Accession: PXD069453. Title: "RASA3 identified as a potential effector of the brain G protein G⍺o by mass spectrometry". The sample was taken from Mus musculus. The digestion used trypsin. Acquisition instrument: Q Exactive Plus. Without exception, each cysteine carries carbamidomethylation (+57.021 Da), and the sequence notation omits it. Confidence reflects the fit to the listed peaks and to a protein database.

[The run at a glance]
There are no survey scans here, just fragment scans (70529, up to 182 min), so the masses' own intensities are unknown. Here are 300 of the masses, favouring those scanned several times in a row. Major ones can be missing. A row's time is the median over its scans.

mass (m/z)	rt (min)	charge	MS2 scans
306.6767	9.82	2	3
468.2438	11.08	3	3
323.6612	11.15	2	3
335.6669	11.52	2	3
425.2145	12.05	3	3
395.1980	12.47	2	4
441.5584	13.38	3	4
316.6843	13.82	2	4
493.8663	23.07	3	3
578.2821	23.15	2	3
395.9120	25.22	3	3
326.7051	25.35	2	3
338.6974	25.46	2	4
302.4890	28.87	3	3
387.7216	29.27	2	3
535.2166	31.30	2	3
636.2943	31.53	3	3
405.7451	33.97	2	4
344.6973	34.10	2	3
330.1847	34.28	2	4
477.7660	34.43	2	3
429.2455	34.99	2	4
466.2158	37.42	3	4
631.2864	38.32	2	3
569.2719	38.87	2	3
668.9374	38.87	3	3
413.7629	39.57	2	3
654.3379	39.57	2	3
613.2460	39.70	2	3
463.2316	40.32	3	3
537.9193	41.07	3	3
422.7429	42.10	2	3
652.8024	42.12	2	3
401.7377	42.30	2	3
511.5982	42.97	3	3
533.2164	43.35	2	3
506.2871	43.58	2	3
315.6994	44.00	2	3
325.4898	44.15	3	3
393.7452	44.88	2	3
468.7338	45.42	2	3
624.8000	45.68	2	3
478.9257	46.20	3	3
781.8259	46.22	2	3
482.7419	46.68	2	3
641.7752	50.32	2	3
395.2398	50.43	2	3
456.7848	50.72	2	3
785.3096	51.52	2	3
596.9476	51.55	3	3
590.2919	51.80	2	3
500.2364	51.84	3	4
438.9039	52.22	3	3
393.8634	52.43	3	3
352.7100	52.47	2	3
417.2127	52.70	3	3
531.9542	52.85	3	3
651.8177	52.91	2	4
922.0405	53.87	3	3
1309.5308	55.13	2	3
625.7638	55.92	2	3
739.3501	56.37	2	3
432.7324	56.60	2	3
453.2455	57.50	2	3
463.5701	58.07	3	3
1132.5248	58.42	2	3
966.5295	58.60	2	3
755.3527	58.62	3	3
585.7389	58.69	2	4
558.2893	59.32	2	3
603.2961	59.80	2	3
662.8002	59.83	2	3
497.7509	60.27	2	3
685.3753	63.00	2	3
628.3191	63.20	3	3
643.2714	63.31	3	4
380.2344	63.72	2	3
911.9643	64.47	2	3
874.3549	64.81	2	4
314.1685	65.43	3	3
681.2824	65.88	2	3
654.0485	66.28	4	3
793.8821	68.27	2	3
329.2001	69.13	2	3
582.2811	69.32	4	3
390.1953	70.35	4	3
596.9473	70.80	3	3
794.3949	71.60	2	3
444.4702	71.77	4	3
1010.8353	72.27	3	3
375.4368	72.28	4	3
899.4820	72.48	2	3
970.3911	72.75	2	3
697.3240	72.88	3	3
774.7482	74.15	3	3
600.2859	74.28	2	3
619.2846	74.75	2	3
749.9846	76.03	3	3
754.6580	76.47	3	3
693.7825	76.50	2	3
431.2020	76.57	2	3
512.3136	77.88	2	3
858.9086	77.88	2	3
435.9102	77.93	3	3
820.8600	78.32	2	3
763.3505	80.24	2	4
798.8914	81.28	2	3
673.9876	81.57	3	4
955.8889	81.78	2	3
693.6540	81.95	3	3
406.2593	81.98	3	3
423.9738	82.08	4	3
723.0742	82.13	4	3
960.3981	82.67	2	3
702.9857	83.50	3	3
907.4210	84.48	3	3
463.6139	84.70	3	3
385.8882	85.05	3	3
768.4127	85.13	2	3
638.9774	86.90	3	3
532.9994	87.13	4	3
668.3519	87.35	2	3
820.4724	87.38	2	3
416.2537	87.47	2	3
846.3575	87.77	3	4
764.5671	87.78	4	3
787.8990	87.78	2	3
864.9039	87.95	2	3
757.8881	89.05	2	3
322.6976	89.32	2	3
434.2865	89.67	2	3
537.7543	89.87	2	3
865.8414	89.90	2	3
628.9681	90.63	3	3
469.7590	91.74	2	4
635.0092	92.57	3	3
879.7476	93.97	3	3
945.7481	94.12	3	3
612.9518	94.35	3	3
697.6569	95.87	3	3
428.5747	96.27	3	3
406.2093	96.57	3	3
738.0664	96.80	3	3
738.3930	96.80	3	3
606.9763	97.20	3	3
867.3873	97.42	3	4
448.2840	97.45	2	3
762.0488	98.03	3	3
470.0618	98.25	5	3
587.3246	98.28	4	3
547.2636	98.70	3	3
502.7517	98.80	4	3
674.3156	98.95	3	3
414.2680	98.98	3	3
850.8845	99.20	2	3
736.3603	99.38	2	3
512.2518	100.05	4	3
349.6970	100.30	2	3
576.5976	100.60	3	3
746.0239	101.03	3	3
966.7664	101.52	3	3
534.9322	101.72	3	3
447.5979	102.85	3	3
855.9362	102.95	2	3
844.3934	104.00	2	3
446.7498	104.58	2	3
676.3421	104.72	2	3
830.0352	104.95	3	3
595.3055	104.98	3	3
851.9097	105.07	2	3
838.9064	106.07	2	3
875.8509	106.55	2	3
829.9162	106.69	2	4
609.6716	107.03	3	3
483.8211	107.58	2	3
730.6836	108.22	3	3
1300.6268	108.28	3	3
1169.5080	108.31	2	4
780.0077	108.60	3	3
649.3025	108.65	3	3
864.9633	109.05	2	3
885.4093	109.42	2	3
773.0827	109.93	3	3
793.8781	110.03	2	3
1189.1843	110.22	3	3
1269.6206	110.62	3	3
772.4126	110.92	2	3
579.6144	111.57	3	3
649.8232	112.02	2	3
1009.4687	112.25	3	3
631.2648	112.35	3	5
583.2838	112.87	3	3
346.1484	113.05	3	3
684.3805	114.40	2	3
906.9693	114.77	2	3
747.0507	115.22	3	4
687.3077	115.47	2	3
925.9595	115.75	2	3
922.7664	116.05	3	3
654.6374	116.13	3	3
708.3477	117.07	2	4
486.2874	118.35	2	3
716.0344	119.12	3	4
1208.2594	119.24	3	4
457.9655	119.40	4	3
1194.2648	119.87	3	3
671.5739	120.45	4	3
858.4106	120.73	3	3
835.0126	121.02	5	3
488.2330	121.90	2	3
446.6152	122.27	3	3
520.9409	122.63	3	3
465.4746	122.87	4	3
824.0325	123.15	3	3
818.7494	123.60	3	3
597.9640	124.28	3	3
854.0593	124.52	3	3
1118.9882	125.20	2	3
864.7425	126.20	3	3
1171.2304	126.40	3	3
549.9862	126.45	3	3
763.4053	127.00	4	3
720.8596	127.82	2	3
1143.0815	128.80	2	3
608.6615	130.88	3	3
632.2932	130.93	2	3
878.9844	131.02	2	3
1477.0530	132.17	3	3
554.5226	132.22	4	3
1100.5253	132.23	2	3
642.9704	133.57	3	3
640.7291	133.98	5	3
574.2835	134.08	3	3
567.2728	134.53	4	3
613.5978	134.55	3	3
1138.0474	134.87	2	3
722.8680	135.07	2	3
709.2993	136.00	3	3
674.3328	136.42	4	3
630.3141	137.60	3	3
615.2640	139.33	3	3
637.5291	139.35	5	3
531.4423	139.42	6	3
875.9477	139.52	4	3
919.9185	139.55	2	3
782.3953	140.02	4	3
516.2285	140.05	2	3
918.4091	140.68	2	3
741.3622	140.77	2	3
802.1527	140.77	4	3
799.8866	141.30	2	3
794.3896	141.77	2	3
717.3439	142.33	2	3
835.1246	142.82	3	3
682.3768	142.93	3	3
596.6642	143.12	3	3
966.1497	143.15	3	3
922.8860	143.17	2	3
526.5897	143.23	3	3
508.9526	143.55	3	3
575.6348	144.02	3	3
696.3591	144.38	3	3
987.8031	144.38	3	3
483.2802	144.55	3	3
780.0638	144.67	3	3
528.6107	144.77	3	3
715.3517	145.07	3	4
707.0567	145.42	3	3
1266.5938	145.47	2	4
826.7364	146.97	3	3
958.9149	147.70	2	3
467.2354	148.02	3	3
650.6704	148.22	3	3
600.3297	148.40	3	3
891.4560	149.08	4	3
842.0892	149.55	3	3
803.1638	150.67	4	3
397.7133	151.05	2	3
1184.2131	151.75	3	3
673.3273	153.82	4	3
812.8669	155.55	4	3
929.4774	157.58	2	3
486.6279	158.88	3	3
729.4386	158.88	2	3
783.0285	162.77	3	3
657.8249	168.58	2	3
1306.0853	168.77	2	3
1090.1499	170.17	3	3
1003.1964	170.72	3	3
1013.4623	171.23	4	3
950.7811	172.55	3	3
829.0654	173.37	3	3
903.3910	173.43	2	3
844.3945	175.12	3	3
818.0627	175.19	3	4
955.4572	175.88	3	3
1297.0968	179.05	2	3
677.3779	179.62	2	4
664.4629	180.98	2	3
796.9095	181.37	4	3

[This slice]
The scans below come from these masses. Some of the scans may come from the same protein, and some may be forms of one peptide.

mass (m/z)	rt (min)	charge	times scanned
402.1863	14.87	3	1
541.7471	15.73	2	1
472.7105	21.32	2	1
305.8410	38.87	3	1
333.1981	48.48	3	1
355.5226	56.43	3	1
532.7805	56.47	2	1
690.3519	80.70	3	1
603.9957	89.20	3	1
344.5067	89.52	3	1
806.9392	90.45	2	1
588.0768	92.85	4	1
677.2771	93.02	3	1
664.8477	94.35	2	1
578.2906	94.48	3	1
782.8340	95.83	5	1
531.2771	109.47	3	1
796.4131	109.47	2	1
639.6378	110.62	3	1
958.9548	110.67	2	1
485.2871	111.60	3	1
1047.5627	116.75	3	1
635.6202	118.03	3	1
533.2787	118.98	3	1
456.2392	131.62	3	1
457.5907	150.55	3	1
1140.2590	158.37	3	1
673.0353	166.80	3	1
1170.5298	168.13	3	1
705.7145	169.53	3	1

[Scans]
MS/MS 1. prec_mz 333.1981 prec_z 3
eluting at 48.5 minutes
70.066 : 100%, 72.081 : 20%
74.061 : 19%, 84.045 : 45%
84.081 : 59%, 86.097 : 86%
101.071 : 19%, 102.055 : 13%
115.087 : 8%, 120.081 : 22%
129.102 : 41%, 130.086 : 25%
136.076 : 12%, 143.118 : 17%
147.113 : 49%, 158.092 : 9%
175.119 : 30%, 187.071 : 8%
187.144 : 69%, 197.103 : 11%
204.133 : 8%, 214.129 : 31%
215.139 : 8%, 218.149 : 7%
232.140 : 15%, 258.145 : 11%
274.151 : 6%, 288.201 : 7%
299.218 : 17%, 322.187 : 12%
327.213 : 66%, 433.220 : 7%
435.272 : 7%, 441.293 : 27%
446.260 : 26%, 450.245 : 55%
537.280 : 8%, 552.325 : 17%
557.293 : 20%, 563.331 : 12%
Peaks accounted for: 147.113 (y1), 74.061 (y1^2), 446.260 (y4), 214.129 (b2), 327.213 (b3), 552.325 (b5), 129.102 (y1-H2O), 130.086 (y1-NH3), 258.145 (y2-H2O), 557.293 (y5-NH3), 197.103 (b2-NH3), 299.218 (a3), 187.071 (int. GE), 70.066 (immonium P), 84.045 (immonium E-H2O), 84.081 (immonium K-NH3), 86.097 (immonium L/I), 101.071 (immonium Q), 102.055 (immonium E)
Ranking:
#1 GRLPQLGEK (confident)

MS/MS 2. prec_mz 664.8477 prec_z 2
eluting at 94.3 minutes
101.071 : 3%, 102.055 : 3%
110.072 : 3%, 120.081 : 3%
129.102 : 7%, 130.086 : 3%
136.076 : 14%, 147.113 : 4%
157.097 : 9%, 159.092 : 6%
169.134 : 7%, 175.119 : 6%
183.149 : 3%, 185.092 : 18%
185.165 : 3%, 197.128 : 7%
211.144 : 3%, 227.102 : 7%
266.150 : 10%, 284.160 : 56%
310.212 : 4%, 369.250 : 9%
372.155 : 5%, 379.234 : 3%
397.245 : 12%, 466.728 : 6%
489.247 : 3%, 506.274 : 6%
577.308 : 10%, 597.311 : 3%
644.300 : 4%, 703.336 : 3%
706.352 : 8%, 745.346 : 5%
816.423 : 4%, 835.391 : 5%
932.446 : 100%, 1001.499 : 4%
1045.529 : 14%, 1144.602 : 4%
Peaks accounted for: 175.119 (y1), 506.274 (y4), 577.308 (y5), 706.352 (y6), 835.391 (y7), 932.446 (y8), 466.728 (y8^2), 1045.529 (y9), 1144.602 (y10), 185.092 (b2), 284.160 (b3), 397.245 (b4), 489.247 (y4-NH3), 266.150 (b3-H2O), 379.234 (b4-H2O), 157.097 (a2), 369.250 (a4), 169.134 (int. PV-CO), 183.149 (int. LP-CO), 197.128 (int. PV), 211.144 (int. LP), 227.102 (int. PE), 310.212 (int. PVL), 102.055 (immonium E), 120.081 (immonium F)
Ranking:
#1 SPVLPEEAPFSR (confident)

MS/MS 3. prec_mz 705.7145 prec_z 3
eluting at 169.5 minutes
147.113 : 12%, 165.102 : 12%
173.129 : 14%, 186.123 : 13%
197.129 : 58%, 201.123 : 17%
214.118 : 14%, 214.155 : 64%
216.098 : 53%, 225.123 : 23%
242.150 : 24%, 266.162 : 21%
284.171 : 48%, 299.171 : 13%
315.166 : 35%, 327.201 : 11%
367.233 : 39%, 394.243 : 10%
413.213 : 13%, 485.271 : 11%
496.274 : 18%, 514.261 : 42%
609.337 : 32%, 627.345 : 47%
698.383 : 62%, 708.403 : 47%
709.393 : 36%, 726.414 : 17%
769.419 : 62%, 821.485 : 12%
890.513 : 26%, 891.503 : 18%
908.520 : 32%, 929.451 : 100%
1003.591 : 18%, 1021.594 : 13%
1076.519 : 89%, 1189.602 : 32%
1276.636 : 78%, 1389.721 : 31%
Peaks accounted for: 147.113 (y1), 284.171 (y2), 413.213 (y3), 514.261 (y4), 698.383 (y6), 769.419 (y7), 929.451 (y8), 1076.519 (y9), 1189.602 (y10), 1276.636 (y11), 1389.721 (y12), 242.150 (b2), 299.171 (b3), 627.345 (b6), 726.414 (b7), 266.162 (y2-H2O), 225.123 (b2-NH3), 394.243 (b4-H2O), 496.274 (b5-NH3), 609.337 (b6-H2O), 708.403 (b7-H2O), 709.393 (b7-NH3), 821.485 (b8-H2O), 908.520 (b9-H2O), 1021.594 (b10-H2O), 214.155 (a2), 173.129 (int. LS-CO), 186.123 (int. NV-CO), 201.123 (int. LS), 214.118 (int. NV), 216.098 (int. TN), 315.166 (int. TNV), 327.201 (int. NVL)
Ranking:
#1 QLGITNVLSLFCAALTEHK (confident)

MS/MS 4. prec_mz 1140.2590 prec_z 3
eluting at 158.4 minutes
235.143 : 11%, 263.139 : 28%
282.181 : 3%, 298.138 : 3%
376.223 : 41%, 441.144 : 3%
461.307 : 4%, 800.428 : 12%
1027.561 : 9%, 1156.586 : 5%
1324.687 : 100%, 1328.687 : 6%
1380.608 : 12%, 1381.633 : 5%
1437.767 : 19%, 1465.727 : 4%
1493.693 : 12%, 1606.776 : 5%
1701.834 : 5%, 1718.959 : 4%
Peaks accounted for: 800.428 (y6), 1027.561 (y9), 1156.586 (y10), 1324.687 (y12), 1437.767 (y13), 1718.959 (y16), 1465.727 (y30^2), 263.139 (b2), 376.223 (b3), 1328.687 (b12), 235.143 (a2), 282.181 (int. PAL), 298.138 (int. PAE)
Ranking:
#1 VYLLPDGREEGVGGSGGGPALLPAEGAVFLTTYR (fairly confident)

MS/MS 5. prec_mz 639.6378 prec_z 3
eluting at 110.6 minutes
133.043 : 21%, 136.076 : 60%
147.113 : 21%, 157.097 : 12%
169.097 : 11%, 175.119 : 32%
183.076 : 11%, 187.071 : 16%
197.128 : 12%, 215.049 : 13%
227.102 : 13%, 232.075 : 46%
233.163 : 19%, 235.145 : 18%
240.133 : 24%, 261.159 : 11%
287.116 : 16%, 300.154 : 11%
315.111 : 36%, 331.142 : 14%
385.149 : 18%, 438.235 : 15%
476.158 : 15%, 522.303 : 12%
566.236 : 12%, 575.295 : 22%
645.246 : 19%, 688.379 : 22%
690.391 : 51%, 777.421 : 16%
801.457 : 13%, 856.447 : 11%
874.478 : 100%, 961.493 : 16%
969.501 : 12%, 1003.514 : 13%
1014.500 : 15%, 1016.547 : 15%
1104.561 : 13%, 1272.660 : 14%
Peaks accounted for: 175.119 (y1), 522.303 (y4), 690.391 (y6), 777.421 (y7), 874.478 (y8), 1003.514 (y9), 1104.561 (y10), 1272.660 (y12), 232.075 (b2), 331.142 (b3), 645.246 (b6), 315.111 (int. PGC), 133.043 (immonium C(cam))
Ranking:
#1 ACVPGCPATEPSPASFLR (confident)

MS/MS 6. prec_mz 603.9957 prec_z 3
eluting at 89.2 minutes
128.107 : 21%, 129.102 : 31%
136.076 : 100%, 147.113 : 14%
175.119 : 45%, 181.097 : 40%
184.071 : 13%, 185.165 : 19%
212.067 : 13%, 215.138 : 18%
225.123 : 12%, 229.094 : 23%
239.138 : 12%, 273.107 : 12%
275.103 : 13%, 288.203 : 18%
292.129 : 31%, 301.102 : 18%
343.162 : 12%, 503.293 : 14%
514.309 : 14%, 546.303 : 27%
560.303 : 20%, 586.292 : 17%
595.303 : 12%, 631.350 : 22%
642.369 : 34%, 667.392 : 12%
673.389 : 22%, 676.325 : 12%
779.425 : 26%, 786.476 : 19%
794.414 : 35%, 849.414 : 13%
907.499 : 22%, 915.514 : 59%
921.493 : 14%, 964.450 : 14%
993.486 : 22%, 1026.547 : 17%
Peaks accounted for: 175.119 (y1), 514.309 (y4), 642.369 (y6), 779.425 (y7), 667.392 (y12^2), 229.094 (b2), 212.067 (b2-NH3)
Ranking:
#1 NNFTLLTNLHGAPNKR (fairly confident)
Another precursor seems to contribute: YQELINDIAK, charge 2, m/z 603.82; its peaks: 147.113 (y1), 292.129 (b2), 560.303 (y5), 673.389 (y6), 786.476 (y7), 915.514 (y8)

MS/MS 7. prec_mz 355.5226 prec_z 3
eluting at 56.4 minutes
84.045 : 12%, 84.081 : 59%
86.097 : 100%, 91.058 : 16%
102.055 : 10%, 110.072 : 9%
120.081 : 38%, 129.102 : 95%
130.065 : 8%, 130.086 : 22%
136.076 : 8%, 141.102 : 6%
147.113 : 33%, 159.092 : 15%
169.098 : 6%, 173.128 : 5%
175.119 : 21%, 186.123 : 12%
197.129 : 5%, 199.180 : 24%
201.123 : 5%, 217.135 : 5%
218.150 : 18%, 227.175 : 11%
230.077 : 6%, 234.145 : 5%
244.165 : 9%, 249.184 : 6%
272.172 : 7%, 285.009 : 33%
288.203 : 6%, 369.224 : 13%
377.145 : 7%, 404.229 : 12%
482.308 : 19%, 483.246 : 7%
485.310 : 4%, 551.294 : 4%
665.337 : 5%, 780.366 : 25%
Peaks accounted for: 147.113 (y1), 218.150 (y2), 404.229 (y3), 551.294 (y4), 665.337 (y5), 780.366 (y6), 483.246 (y8^2), 130.086 (y1-NH3), 201.123 (y2-NH3), 129.102 (a2), 377.145 (int. DNF), 84.081 (immonium K-NH3), 120.081 (immonium F), 159.092 (immonium W)
Ranking:
#1 VGKDNFWAK (confident)

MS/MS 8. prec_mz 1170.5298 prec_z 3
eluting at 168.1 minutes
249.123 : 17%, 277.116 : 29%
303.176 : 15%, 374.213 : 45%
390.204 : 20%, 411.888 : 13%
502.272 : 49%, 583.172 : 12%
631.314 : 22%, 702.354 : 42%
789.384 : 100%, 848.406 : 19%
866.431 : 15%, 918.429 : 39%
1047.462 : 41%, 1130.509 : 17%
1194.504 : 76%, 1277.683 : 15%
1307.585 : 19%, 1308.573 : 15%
Peaks accounted for: 303.176 (y2), 374.213 (y3), 502.272 (y4), 631.314 (y5), 702.354 (y6), 789.384 (y7), 918.429 (y8), 1047.462 (y9), 1194.504 (y10), 1307.585 (y11), 277.116 (b2), 390.204 (b3), 866.431 (b7), 1277.683 (b11), 1130.509 (y10-CH4SO), 848.406 (b7-H2O), 249.123 (a2)
Ranking:
#1 EFIFSELLANLYSCGDQNTLM[Oxidation]EESAEQAQR (fairly confident)

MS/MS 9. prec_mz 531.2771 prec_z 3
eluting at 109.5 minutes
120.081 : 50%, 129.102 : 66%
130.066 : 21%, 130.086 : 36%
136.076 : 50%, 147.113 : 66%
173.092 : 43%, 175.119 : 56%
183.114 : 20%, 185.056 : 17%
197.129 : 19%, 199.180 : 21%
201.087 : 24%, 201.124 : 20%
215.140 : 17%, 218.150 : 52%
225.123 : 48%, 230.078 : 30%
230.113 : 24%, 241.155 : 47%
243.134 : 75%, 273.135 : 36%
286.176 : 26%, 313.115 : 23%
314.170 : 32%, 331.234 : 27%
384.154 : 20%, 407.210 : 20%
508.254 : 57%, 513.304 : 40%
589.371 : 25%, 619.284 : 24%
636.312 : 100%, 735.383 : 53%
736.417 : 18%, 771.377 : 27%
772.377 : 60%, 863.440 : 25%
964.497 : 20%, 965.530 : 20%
Peaks accounted for: 175.119 (y1), 407.210 (y3), 508.254 (y4), 636.312 (y5), 735.383 (y6), 863.440 (y7), 964.497 (y8), 230.078 (b2), 619.284 (y5-NH3), 313.115 (b3-H2O), 384.154 (b4-H2O), 286.176 (int. TAL)
Ranking:
#1 DNTALLTQVQTTMR (confident)

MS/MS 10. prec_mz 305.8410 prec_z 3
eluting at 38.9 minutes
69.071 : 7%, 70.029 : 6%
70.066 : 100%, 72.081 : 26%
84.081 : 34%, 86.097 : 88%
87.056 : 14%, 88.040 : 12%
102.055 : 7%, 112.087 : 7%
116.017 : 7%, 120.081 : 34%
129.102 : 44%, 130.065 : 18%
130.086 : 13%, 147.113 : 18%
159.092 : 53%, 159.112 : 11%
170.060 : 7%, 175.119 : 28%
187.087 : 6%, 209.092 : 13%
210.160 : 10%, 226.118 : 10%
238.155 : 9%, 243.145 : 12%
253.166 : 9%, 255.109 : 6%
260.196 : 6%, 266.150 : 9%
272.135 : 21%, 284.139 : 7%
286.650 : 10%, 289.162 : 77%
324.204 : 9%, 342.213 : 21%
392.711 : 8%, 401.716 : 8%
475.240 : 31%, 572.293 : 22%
Peaks accounted for: 147.113 (y1), 260.196 (y2), 401.716 (y6^2), 129.102 (y1-H2O), 130.086 (y1-NH3), 392.711 (y6-H2O^2), 253.166 (b2-NH3), 70.066 (immonium P), 84.081 (immonium K-NH3), 86.097 (immonium L/I), 102.055 (immonium E), 112.087 (immonium R-NH3)
Ranking:
#1 IREPCLK (confident)

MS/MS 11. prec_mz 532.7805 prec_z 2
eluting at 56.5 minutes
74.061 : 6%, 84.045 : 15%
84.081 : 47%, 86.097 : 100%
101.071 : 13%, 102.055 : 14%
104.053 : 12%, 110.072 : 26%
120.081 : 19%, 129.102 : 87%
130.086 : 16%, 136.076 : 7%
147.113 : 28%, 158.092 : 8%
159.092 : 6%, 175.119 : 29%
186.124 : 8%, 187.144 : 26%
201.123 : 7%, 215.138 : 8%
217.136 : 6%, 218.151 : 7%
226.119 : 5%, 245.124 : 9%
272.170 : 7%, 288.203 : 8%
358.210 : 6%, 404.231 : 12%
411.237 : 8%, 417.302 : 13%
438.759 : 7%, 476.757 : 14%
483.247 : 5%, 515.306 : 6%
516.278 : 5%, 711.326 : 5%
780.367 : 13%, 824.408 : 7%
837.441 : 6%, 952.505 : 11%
The same neutral mass as scan 7, at another charge and at about the same time. Recurring here: that scan's y1, y2, y3, y6 and y8^2.
Peaks accounted for: 147.113 (y1), 218.151 (y2), 404.231 (y3), 780.367 (y6), 483.247 (y8^2), 130.086 (y1-NH3), 201.123 (y2-NH3), 129.102 (a2), 84.081 (immonium K-NH3), 120.081 (immonium F), 159.092 (immonium W)
Ranking:
#1 VGKDNFWAK (confident)

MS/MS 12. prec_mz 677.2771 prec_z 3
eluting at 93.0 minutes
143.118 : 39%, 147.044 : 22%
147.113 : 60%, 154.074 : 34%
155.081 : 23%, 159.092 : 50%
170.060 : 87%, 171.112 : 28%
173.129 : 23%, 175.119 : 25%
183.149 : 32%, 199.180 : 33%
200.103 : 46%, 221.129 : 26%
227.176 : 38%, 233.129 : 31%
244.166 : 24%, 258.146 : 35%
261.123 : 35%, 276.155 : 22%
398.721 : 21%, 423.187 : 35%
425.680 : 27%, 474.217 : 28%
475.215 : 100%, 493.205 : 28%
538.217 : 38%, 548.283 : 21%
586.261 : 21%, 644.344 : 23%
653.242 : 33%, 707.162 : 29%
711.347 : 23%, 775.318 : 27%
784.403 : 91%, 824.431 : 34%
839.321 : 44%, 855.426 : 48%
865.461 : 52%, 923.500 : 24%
Peaks accounted for: none made
Ranking: no confident match

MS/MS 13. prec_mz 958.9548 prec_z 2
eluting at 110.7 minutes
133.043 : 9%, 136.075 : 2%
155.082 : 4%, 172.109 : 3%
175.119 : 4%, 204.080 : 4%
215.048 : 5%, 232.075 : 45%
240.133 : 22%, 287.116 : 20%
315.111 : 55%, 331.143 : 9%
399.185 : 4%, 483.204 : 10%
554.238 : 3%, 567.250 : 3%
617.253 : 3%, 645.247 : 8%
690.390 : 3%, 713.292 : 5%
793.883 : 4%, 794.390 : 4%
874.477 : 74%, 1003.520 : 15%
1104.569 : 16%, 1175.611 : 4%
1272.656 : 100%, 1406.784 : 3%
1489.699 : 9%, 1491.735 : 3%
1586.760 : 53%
Same neutral mass as scan 5, at another charge and at about the same time. Recurring here: that scan's b3, b6, y1, y6, y8, y9, y10 and y12.
Peaks accounted for: 175.119 (y1), 690.390 (y6), 874.477 (y8), 1003.520 (y9), 1104.569 (y10), 1175.611 (y11), 1272.656 (y12), 1489.699 (y14), 1586.760 (y15), 793.883 (y15^2), 232.075 (b2), 331.143 (b3), 645.247 (b6), 204.080 (a2), 617.253 (a6), 155.082 (int. PG), 315.111 (int. PGC), 399.185 (int. PATE), 483.204 (int. PGCPA), 133.043 (immonium C(cam)), 794.390 (y15^2 13C)
Ranking:
#1 ACVPGCPATEPSPASFLR (confident)

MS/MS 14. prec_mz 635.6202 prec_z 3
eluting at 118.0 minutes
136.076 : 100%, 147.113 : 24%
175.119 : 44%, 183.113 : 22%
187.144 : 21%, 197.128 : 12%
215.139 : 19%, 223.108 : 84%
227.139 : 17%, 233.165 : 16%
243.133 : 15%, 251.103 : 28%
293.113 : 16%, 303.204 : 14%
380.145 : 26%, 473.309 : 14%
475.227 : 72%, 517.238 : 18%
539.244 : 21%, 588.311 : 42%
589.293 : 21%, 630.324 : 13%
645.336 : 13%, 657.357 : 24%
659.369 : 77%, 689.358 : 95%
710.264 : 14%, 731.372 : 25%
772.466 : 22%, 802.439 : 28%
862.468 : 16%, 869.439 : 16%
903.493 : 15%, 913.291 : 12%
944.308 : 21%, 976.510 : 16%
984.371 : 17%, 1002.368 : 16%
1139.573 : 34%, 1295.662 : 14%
Peaks accounted for: 147.113 (y1), 303.204 (y3), 473.309 (y5), 659.369 (y7), 772.466 (y8), 903.493 (y9), 710.264 (b7), 1002.368 (b9), 589.293 (y11-H2O^2), 984.371 (b9-H2O), 380.145 (int. YES), 136.076 (immonium Y)
Ranking:
#1 TGYESGDYEMLGEGLGVK (fairly confident)

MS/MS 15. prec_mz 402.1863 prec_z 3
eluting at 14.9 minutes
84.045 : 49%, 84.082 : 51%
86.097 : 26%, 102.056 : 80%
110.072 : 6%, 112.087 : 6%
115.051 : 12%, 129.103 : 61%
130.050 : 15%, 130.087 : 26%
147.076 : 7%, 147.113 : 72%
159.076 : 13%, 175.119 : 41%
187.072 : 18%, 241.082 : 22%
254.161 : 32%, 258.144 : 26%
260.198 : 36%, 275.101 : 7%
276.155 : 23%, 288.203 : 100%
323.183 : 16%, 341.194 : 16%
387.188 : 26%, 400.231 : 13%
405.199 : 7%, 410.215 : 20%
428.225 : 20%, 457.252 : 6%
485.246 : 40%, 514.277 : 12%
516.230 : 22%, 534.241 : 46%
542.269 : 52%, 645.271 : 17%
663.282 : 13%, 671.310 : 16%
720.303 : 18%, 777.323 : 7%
Peaks accounted for: 147.113 (y1), 276.155 (y2), 405.199 (y3), 534.241 (y4), 663.282 (y5), 720.303 (y6), 777.323 (y7), 254.161 (b2), 341.194 (b3), 428.225 (b4), 485.246 (b5), 542.269 (b6), 671.310 (b7), 129.103 (y1-H2O), 130.087 (y1-NH3), 258.144 (y2-H2O), 387.188 (y3-H2O), 516.230 (y4-H2O), 645.271 (y5-H2O), 323.183 (b3-H2O), 410.215 (b4-H2O), 400.231 (a4), 457.252 (a5), 514.277 (a6), 115.051 (int. GG), 159.076 (int. GE-CO), 187.072 (int. GE), 84.045 (immonium E-H2O), 84.082 (immonium K-NH3), 102.056 (immonium E), 112.087 (immonium R-NH3)
Ranking:
#1 RPSSGGEEEEK (confident)

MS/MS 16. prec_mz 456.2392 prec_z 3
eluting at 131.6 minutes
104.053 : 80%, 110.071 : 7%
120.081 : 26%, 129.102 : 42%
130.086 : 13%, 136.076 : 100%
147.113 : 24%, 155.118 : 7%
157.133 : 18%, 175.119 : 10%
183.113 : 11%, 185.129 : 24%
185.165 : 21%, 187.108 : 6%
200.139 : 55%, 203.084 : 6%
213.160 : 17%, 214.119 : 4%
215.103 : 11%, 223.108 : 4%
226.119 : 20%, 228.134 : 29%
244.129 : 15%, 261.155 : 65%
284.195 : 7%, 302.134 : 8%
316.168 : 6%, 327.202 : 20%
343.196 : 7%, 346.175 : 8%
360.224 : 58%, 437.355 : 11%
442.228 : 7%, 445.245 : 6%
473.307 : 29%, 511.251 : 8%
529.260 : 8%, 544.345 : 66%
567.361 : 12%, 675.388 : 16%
Peaks accounted for: 147.113 (y1), 261.155 (y2), 360.224 (y3), 473.307 (y4), 544.345 (y5), 675.388 (y6), 228.134 (b2), 327.202 (b3), 442.228 (b4), 529.260 (b5), 129.102 (y1-H2O), 130.086 (y1-NH3), 244.129 (y2-NH3), 343.196 (y3-NH3), 511.251 (b5-H2O), 200.139 (a2), 157.133 (int. AI-CO), 185.129 (int. AI), 185.165 (int. LV-CO), 187.108 (int. VD-CO), 203.084 (int. MA), 213.160 (int. LV), 214.119 (int. VN), 215.103 (int. VD), 284.195 (int. AIV), 302.134 (int. VDS), 316.168 (int. MAI), 104.053 (immonium M), 136.076 (immonium Y)
Ranking:
#1 NLVDSYMAIVNK (confident)

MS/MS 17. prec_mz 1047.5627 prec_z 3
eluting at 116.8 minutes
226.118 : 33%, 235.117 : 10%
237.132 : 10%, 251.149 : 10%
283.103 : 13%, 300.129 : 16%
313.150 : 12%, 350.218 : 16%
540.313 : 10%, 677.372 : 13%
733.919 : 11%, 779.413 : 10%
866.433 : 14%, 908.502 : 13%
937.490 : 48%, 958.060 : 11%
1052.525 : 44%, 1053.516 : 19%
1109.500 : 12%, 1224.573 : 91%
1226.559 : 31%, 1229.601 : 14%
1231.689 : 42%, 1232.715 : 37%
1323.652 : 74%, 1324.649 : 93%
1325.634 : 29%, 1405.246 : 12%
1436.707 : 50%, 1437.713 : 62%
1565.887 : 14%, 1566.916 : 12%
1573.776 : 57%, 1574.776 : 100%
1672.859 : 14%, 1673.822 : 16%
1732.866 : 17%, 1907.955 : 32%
Peaks accounted for: none made
Ranking: no reliable match

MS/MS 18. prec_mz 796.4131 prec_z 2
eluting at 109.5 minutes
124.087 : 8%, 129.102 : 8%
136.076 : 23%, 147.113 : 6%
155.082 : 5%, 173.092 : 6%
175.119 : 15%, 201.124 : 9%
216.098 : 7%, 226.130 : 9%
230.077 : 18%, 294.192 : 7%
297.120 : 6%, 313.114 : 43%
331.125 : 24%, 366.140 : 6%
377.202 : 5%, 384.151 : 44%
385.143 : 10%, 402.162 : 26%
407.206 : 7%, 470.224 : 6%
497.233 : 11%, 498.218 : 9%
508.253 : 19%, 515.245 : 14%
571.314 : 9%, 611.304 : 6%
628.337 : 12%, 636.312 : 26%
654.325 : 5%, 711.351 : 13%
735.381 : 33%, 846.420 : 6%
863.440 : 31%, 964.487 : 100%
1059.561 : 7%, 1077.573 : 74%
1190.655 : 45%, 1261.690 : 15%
Same neutral mass as scan 9, in a different charge state and at about the same time. Recurring here: that scan's b2, y1, y3, y4, y5, y6, y7 and y8.
Peaks accounted for: 175.119 (y1), 407.206 (y3), 508.253 (y4), 636.312 (y5), 735.381 (y6), 863.440 (y7), 964.487 (y8), 1077.573 (y9), 1190.655 (y10), 1261.690 (y11), 230.077 (b2), 331.125 (b3), 402.162 (b4), 515.245 (b5), 846.420 (y7-NH3), 1059.561 (y9-H2O), 313.114 (b3-H2O), 384.151 (b4-H2O), 497.233 (b5-H2O), 498.218 (b5-NH3), 611.304 (b6-NH3), 155.082 (int. TA-H2O), 173.092 (int. TA), 216.098 (int. NT)
Ranking:
#1 DNTALLTQVQTTMR (fairly confident)

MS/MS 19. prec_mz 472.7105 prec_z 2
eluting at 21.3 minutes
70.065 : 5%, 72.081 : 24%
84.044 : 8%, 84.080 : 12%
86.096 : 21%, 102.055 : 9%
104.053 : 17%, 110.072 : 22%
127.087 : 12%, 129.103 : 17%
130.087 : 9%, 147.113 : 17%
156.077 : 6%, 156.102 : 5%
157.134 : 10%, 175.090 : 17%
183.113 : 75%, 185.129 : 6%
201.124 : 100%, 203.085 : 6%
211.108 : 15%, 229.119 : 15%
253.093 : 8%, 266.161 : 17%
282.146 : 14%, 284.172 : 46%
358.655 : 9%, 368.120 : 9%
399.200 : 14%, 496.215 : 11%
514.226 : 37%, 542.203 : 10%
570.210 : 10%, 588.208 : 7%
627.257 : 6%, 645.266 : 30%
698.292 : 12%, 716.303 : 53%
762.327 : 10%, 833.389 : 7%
Peaks accounted for: 147.113 (y1), 284.172 (y2), 399.200 (y3), 514.226 (y4), 645.266 (y5), 716.303 (y6), 358.655 (y6^2), 229.119 (b2), 129.103 (y1-H2O), 130.087 (y1-NH3), 266.161 (y2-H2O), 496.215 (y4-H2O), 627.257 (y5-H2O), 698.292 (y6-H2O), 211.108 (b2-H2O), 282.146 (b3-H2O), 102.055 (a1), 201.124 (a2), 175.090 (int. AM-CO), 203.085 (int. AM), 253.093 (int. DH), 368.120 (int. DDH), 72.081 (immonium V), 84.044 (immonium E-H2O), 84.080 (immonium K-NH3), 104.053 (immonium M), 110.072 (immonium H)
Ranking:
#1 EVAMDDHK (confident)

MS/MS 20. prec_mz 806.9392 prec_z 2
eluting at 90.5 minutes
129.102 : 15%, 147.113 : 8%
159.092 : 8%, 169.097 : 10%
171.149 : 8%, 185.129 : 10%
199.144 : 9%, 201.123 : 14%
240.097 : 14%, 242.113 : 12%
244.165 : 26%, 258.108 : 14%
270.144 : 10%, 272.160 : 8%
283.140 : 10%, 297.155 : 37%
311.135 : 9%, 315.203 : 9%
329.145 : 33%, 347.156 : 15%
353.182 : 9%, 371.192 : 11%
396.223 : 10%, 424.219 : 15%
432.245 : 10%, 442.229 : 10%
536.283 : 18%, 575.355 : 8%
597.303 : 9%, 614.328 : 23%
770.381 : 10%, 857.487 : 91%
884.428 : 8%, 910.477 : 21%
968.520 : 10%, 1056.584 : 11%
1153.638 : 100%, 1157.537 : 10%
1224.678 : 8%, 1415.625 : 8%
Peaks accounted for: 147.113 (y1), 244.165 (y2), 315.203 (y3), 575.355 (y5), 857.487 (y8), 1056.584 (y10), 1153.638 (y11), 1224.678 (y12), 201.123 (b2), 129.102 (y1-H2O), 968.520 (y9-NH3), 270.144 (b3-H2O), 371.192 (b4-H2O), 442.229 (b5-H2O), 169.097 (int. AP), 283.140 (int. QPG), 297.155 (int. PAQ), 347.156 (int. SSTA), 396.223 (int. PGQL), 614.328 (int. PGQLFA)
Ranking:
#1 LSSTAPAQPGQLFAPK (confident)

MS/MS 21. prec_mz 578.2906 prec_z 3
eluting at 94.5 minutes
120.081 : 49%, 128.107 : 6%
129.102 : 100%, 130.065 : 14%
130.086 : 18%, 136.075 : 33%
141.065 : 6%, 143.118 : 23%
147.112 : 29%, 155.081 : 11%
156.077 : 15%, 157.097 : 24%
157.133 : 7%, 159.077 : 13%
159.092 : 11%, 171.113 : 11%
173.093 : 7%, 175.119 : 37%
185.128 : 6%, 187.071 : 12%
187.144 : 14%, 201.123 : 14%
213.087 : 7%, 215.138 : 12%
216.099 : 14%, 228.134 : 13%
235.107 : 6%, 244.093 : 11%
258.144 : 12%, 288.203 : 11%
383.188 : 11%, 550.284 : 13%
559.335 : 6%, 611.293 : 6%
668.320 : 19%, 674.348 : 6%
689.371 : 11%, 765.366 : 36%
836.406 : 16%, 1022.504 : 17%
Peaks accounted for: 175.119 (y1), 611.293 (y5), 668.320 (y6), 765.366 (y7), 383.188 (y7^2), 836.406 (y8), 1022.504 (y10), 157.097 (b2), 228.134 (b3), 129.102 (a2), 143.118 (int. VA-CO), 155.081 (int. PG), 171.113 (int. VA), 235.107 (int. SF), 258.144 (int. SVA), 120.081 (immonium F)
Ranking:
#1 GVAFQAHSVAPGSFMAR (confident)

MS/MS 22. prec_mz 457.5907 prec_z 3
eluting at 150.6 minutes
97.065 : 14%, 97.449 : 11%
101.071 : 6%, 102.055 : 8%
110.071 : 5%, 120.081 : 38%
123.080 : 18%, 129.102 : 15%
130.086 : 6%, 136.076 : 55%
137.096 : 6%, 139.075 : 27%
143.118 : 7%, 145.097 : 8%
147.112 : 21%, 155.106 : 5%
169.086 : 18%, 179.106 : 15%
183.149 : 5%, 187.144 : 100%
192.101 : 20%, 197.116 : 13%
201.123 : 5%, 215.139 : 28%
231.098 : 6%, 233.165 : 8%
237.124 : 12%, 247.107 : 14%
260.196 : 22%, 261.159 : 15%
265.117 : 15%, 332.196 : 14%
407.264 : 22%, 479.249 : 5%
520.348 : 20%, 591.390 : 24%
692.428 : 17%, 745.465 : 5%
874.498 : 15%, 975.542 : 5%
Peaks accounted for: 147.112 (y1), 260.196 (y2), 407.264 (y3), 520.348 (y4), 591.390 (y5), 692.428 (y6), 215.139 (b2), 479.249 (b4), 129.102 (y1-H2O), 130.086 (y1-NH3), 745.465 (y7-H2O), 874.498 (y8-H2O), 975.542 (y9-H2O), 187.144 (a2), 231.098 (int. TE), 233.165 (int. LF-CO), 237.124 (int. YT-CO), 247.107 (int. YT-H2O), 261.159 (int. LF), 265.117 (int. YT), 332.196 (int. ALF), 102.055 (immonium E), 120.081 (immonium F), 136.076 (immonium Y)
Ranking:
#1 TLYTEATALFIK (confident)

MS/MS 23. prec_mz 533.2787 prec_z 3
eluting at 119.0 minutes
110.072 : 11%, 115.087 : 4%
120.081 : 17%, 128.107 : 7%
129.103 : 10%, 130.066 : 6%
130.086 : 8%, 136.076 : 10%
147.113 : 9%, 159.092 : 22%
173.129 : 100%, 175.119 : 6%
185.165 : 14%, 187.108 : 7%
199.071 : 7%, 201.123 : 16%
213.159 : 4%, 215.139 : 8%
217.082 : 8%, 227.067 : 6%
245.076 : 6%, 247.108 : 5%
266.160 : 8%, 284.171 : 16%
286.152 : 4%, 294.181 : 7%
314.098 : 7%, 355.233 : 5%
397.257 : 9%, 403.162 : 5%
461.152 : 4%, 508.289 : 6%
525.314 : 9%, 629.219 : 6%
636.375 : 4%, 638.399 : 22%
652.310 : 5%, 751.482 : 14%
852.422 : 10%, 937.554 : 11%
Peaks accounted for: 147.113 (y1), 284.171 (y2), 397.257 (y3), 525.314 (y4), 638.399 (y5), 751.482 (y6), 937.554 (y7), 201.123 (b2), 129.103 (y1-H2O), 130.086 (y1-NH3), 266.160 (y2-H2O), 508.289 (y4-NH3), 173.129 (a2), 199.071 (int. SE-H2O), 217.082 (int. SE), 227.067 (int. ED-H2O), 245.076 (int. ED), 355.233 (int. LIQ), 403.162 (int. SEW), 461.152 (int. EDSE), 110.072 (immonium H), 159.092 (immonium W)
Ranking:
#1 SLEDSEWLIQIHK (confident)

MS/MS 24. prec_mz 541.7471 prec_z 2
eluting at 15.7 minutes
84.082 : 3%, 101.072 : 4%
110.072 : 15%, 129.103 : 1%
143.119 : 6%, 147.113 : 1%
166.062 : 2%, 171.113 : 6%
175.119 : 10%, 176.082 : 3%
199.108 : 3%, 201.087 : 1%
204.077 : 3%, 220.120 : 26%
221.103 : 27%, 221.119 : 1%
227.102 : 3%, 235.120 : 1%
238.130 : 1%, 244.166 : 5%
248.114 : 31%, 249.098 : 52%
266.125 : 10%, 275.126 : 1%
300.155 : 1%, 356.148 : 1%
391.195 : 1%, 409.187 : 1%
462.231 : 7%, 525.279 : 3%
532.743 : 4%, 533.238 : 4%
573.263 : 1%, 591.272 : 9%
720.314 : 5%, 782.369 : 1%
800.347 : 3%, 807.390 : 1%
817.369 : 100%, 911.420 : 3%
Peaks accounted for: 175.119 (y1), 391.195 (y3), 462.231 (y4), 591.272 (y5), 720.314 (y6), 817.369 (y7), 409.187 (y7^2), 266.125 (b2), 573.263 (y5-H2O), 800.347 (y7-NH3), 248.114 (b2-H2O), 249.098 (b2-NH3), 101.072 (a1), 238.130 (a2), 532.743 (precursor-H2O^2), 533.238 (precursor-NH3^2), 199.108 (int. PE-CO), 201.087 (int. EA), 227.102 (int. PE), 235.120 (int. HP), 356.148 (int. PEE), 110.072 (immonium H)
Ranking:
#1 QHPEEASER (confident)

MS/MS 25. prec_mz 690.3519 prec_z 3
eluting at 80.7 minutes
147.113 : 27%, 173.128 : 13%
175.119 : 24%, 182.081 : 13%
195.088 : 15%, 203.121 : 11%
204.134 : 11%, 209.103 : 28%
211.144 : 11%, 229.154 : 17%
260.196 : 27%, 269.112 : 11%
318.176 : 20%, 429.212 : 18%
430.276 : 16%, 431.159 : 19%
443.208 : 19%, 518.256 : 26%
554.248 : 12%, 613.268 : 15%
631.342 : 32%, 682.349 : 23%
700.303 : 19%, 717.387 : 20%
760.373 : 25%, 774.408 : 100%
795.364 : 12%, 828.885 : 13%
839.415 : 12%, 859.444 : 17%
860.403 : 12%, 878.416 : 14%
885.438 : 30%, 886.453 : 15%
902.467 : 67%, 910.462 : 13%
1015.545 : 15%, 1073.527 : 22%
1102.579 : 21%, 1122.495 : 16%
Peaks accounted for: 175.119 (y1), 430.276 (y4), 717.387 (y7), 774.408 (y8), 902.467 (y9), 1015.545 (y10), 1102.579 (y11), 209.103 (b2), 885.438 (y9-NH3)
Ranking:
#1 HALKEEMQSLQGGTEAIAR (confident)

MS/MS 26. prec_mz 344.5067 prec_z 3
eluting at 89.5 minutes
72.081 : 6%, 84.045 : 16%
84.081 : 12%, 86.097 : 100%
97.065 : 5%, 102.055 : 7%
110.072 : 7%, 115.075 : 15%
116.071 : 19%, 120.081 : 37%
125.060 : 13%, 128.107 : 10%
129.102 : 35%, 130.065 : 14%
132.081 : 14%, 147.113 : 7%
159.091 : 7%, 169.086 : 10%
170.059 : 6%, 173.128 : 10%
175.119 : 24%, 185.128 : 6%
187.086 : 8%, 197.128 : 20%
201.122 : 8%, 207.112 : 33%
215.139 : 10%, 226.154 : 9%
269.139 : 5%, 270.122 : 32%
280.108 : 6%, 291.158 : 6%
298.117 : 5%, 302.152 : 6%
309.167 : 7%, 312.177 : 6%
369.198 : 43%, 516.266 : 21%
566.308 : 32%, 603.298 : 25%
Peaks accounted for: 175.119 (y1), 312.177 (y2), 369.198 (y3), 516.266 (y4), 603.298 (y5), 302.152 (y5^2), 298.117 (b2-H2O), 102.055 (a1), 173.128 (int. LS-CO), 201.122 (int. LS), 84.045 (immonium E-H2O), 86.097 (immonium L/I), 110.072 (immonium H), 120.081 (immonium F), 159.091 (immonium W)
Ranking:
#1 EWLSFGHR (leaning)
#2 EWISFGHR (doubtful)
These differ only by I and L, which have the same mass.

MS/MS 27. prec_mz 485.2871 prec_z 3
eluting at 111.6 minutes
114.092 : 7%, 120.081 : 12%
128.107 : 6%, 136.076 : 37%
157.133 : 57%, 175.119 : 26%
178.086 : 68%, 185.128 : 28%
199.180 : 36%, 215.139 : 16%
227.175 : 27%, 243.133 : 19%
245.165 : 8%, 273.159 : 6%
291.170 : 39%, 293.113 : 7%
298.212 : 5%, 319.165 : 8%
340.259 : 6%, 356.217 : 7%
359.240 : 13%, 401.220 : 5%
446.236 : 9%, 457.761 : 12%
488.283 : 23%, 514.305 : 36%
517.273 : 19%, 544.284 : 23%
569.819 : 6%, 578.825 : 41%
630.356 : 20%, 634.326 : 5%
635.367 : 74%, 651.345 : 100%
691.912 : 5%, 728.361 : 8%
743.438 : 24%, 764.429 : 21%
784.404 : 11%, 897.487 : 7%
Peaks accounted for: 175.119 (y1), 544.284 (y5), 401.220 (y7^2), 457.761 (y8^2), 514.305 (y9^2), 578.825 (y10^2), 635.367 (y11^2), 691.912 (y12^2), 185.128 (b2), 298.212 (b3), 784.404 (y7-NH3), 897.487 (y8-NH3), 569.819 (y10-H2O^2), 157.133 (a2), 356.217 (int. LLE)
Ranking:
#1 ALLELLTRPGNTR (confident)

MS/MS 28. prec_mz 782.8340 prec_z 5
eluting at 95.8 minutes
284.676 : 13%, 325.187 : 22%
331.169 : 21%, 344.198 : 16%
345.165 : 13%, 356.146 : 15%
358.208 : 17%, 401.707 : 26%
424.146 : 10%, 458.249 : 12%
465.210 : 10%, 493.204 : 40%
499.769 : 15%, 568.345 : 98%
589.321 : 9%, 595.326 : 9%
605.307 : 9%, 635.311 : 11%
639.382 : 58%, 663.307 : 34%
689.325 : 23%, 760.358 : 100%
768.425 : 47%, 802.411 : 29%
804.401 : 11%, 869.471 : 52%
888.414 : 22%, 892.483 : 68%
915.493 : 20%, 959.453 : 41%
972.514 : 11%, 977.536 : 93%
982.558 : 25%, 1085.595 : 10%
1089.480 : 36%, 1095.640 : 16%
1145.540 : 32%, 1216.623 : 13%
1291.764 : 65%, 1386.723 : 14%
Peaks accounted for: none made
Ranking: no peptide assigned

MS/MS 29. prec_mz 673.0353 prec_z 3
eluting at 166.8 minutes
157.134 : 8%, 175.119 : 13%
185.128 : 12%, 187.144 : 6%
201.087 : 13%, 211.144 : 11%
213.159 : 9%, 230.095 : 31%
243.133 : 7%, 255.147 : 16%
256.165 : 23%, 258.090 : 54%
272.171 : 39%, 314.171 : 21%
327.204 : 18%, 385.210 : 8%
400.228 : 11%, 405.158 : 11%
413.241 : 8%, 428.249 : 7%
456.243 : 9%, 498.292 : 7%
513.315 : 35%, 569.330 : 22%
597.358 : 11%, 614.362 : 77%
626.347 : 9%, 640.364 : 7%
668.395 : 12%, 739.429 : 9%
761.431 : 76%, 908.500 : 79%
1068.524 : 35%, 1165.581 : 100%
Peaks accounted for: 175.119 (y1), 272.171 (y2), 400.228 (y3), 513.315 (y4), 614.362 (y5), 761.431 (y6), 908.500 (y7), 1068.524 (y8), 1165.581 (y9), 256.165 (b3), 327.204 (b4), 456.243 (b5), 569.330 (b6), 668.395 (b7), 739.429 (b8), 255.147 (y2-NH3), 428.249 (a5), 157.134 (int. AL-CO), 185.128 (int. AL), 201.087 (int. AE), 211.144 (int. LP), 213.159 (int. LV), 230.095 (int. PC-CO), 243.133 (int. EL), 258.090 (int. PC), 314.171 (int. LAE), 385.210 (int. ALAE), 405.158 (int. PCF), 413.241 (int. AELV)
Ranking:
#1 AALAELVALPCFFTLQPR (confident)

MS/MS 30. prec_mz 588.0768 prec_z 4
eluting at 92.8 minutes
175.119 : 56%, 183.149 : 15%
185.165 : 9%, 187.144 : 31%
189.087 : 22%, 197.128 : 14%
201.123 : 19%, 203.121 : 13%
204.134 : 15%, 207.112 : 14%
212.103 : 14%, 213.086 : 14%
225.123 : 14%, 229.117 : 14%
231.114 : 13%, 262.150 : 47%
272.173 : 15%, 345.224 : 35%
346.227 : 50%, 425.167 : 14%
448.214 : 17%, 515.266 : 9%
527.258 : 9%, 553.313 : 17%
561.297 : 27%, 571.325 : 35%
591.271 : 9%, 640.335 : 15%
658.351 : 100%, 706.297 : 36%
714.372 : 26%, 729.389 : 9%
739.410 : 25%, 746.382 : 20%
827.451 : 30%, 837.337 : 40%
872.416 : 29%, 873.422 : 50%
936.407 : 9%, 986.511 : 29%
Peaks accounted for: 175.119 (y1), 262.150 (y2), 448.214 (y4), 561.297 (y5), 658.351 (y6), 729.389 (y7), 527.258 (b5), 640.335 (b6), 739.410 (b7), 212.103 (b4-NH3^2)
Ranking:
#1 REPGSIVKPNVLTASAAPLADSR (fairly confident)
Another precursor seems to contribute: KLEDDILVMDDQNSK, charge 3, m/z 588.29; its peaks: 591.271 (y5), 706.297 (y6), 827.451 (b7), 837.337 (y7), 936.407 (y8)

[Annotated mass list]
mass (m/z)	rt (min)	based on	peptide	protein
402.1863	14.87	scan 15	RPSSGGEEEEK	Ccar2
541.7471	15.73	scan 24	QHPEEASER	Tjp1
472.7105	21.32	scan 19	EVAMDDHK	Atp1a2
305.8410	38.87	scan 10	IREPCLK	Dnm1
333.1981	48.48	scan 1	GRLPQLGEK	Ccar2
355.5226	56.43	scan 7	VGKDNFWAK	Dbnl
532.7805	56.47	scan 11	VGKDNFWAK	Dbnl
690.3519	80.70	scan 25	HALKEEMQSLQGGTEAIAR	Jmy
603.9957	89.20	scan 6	NNFTLLTNLHGAPNKR	Pde4b
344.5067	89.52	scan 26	EWLSFGHR (I or L uncertain)	Sbf1 (or a close relative)
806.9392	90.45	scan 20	LSSTAPAQPGQLFAPK	Sbf1
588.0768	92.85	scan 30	REPGSIVKPNVLTASAAPLADSR	Ppp1r12c
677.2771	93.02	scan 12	unassigned	-
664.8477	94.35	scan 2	SPVLPEEAPFSR	Ppp1r12c
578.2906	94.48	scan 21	GVAFQAHSVAPGSFMAR	Gas2l1
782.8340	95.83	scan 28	unassigned	-
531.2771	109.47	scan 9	DNTALLTQVQTTMR	Dctn2
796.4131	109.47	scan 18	DNTALLTQVQTTMR	Dctn2
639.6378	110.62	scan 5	ACVPGCPATEPSPASFLR	Sbf1
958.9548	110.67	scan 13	ACVPGCPATEPSPASFLR	Sbf1
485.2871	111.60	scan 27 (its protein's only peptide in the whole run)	ALLELLTRPGNTR	Adap1 (rests on one peptide)
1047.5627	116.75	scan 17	unassigned	-
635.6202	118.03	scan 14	TGYESGDYEMLGEGLGVK	Dctn2
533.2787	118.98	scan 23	SLEDSEWLIQIHK	Sbf1
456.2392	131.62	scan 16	NLVDSYMAIVNK	Dnm1
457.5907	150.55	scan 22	TLYTEATALFIK	Them4
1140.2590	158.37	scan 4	VYLLPDGREEGVGGSGGGPALLPAEGAVFLTTYR	Sbf1
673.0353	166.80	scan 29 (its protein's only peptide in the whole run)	AALAELVALPCFFTLQPR	Ncan (rests on one peptide)
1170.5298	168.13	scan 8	EFIFSELLANLYSCGDQNTLM[Oxidation]EESAEQAQR	Dnm1
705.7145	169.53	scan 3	QLGITNVLSLFCAALTEHK	Sbf1

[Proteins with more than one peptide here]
- Scans 1 and 15: 2 peptides of Cell cycle and apoptosis regulator protein 2 (Ccar2, Q8VDP4). These scans cover residues 85-93 and 623-633 of its 922 residues.
- Scans 2 and 30: 2 peptides of Protein phosphatase 1 regulatory subunit 12C (Ppp1r12c, Q3UMT1). These scans cover residues 411-422 and 505-527 of its 782 residues.
- Scans 3, 4, 5, 13, 20, 23 and 26: 6 peptides of Myotubularin-related protein 5 (Sbf1, Q6ZPE2). These scans cover residues 116-131, 217-235, 902-935, 1369-1399 and 1456-1463 of its 1867 residues. 1 of the peptides could also come from a close relative.
- Scans 8, 10 and 16: 3 peptides of Dynamin-1 (Dnm1, P39053). These scans cover residues 420-426, 664-675 and 695-724 of its 867 residues.
- Scans 9, 14 and 18: 2 peptides of Dynactin subunit 2 (Dctn2, Q99KJ8). These scans cover residues 79-96 and 367-380 of its 402 residues.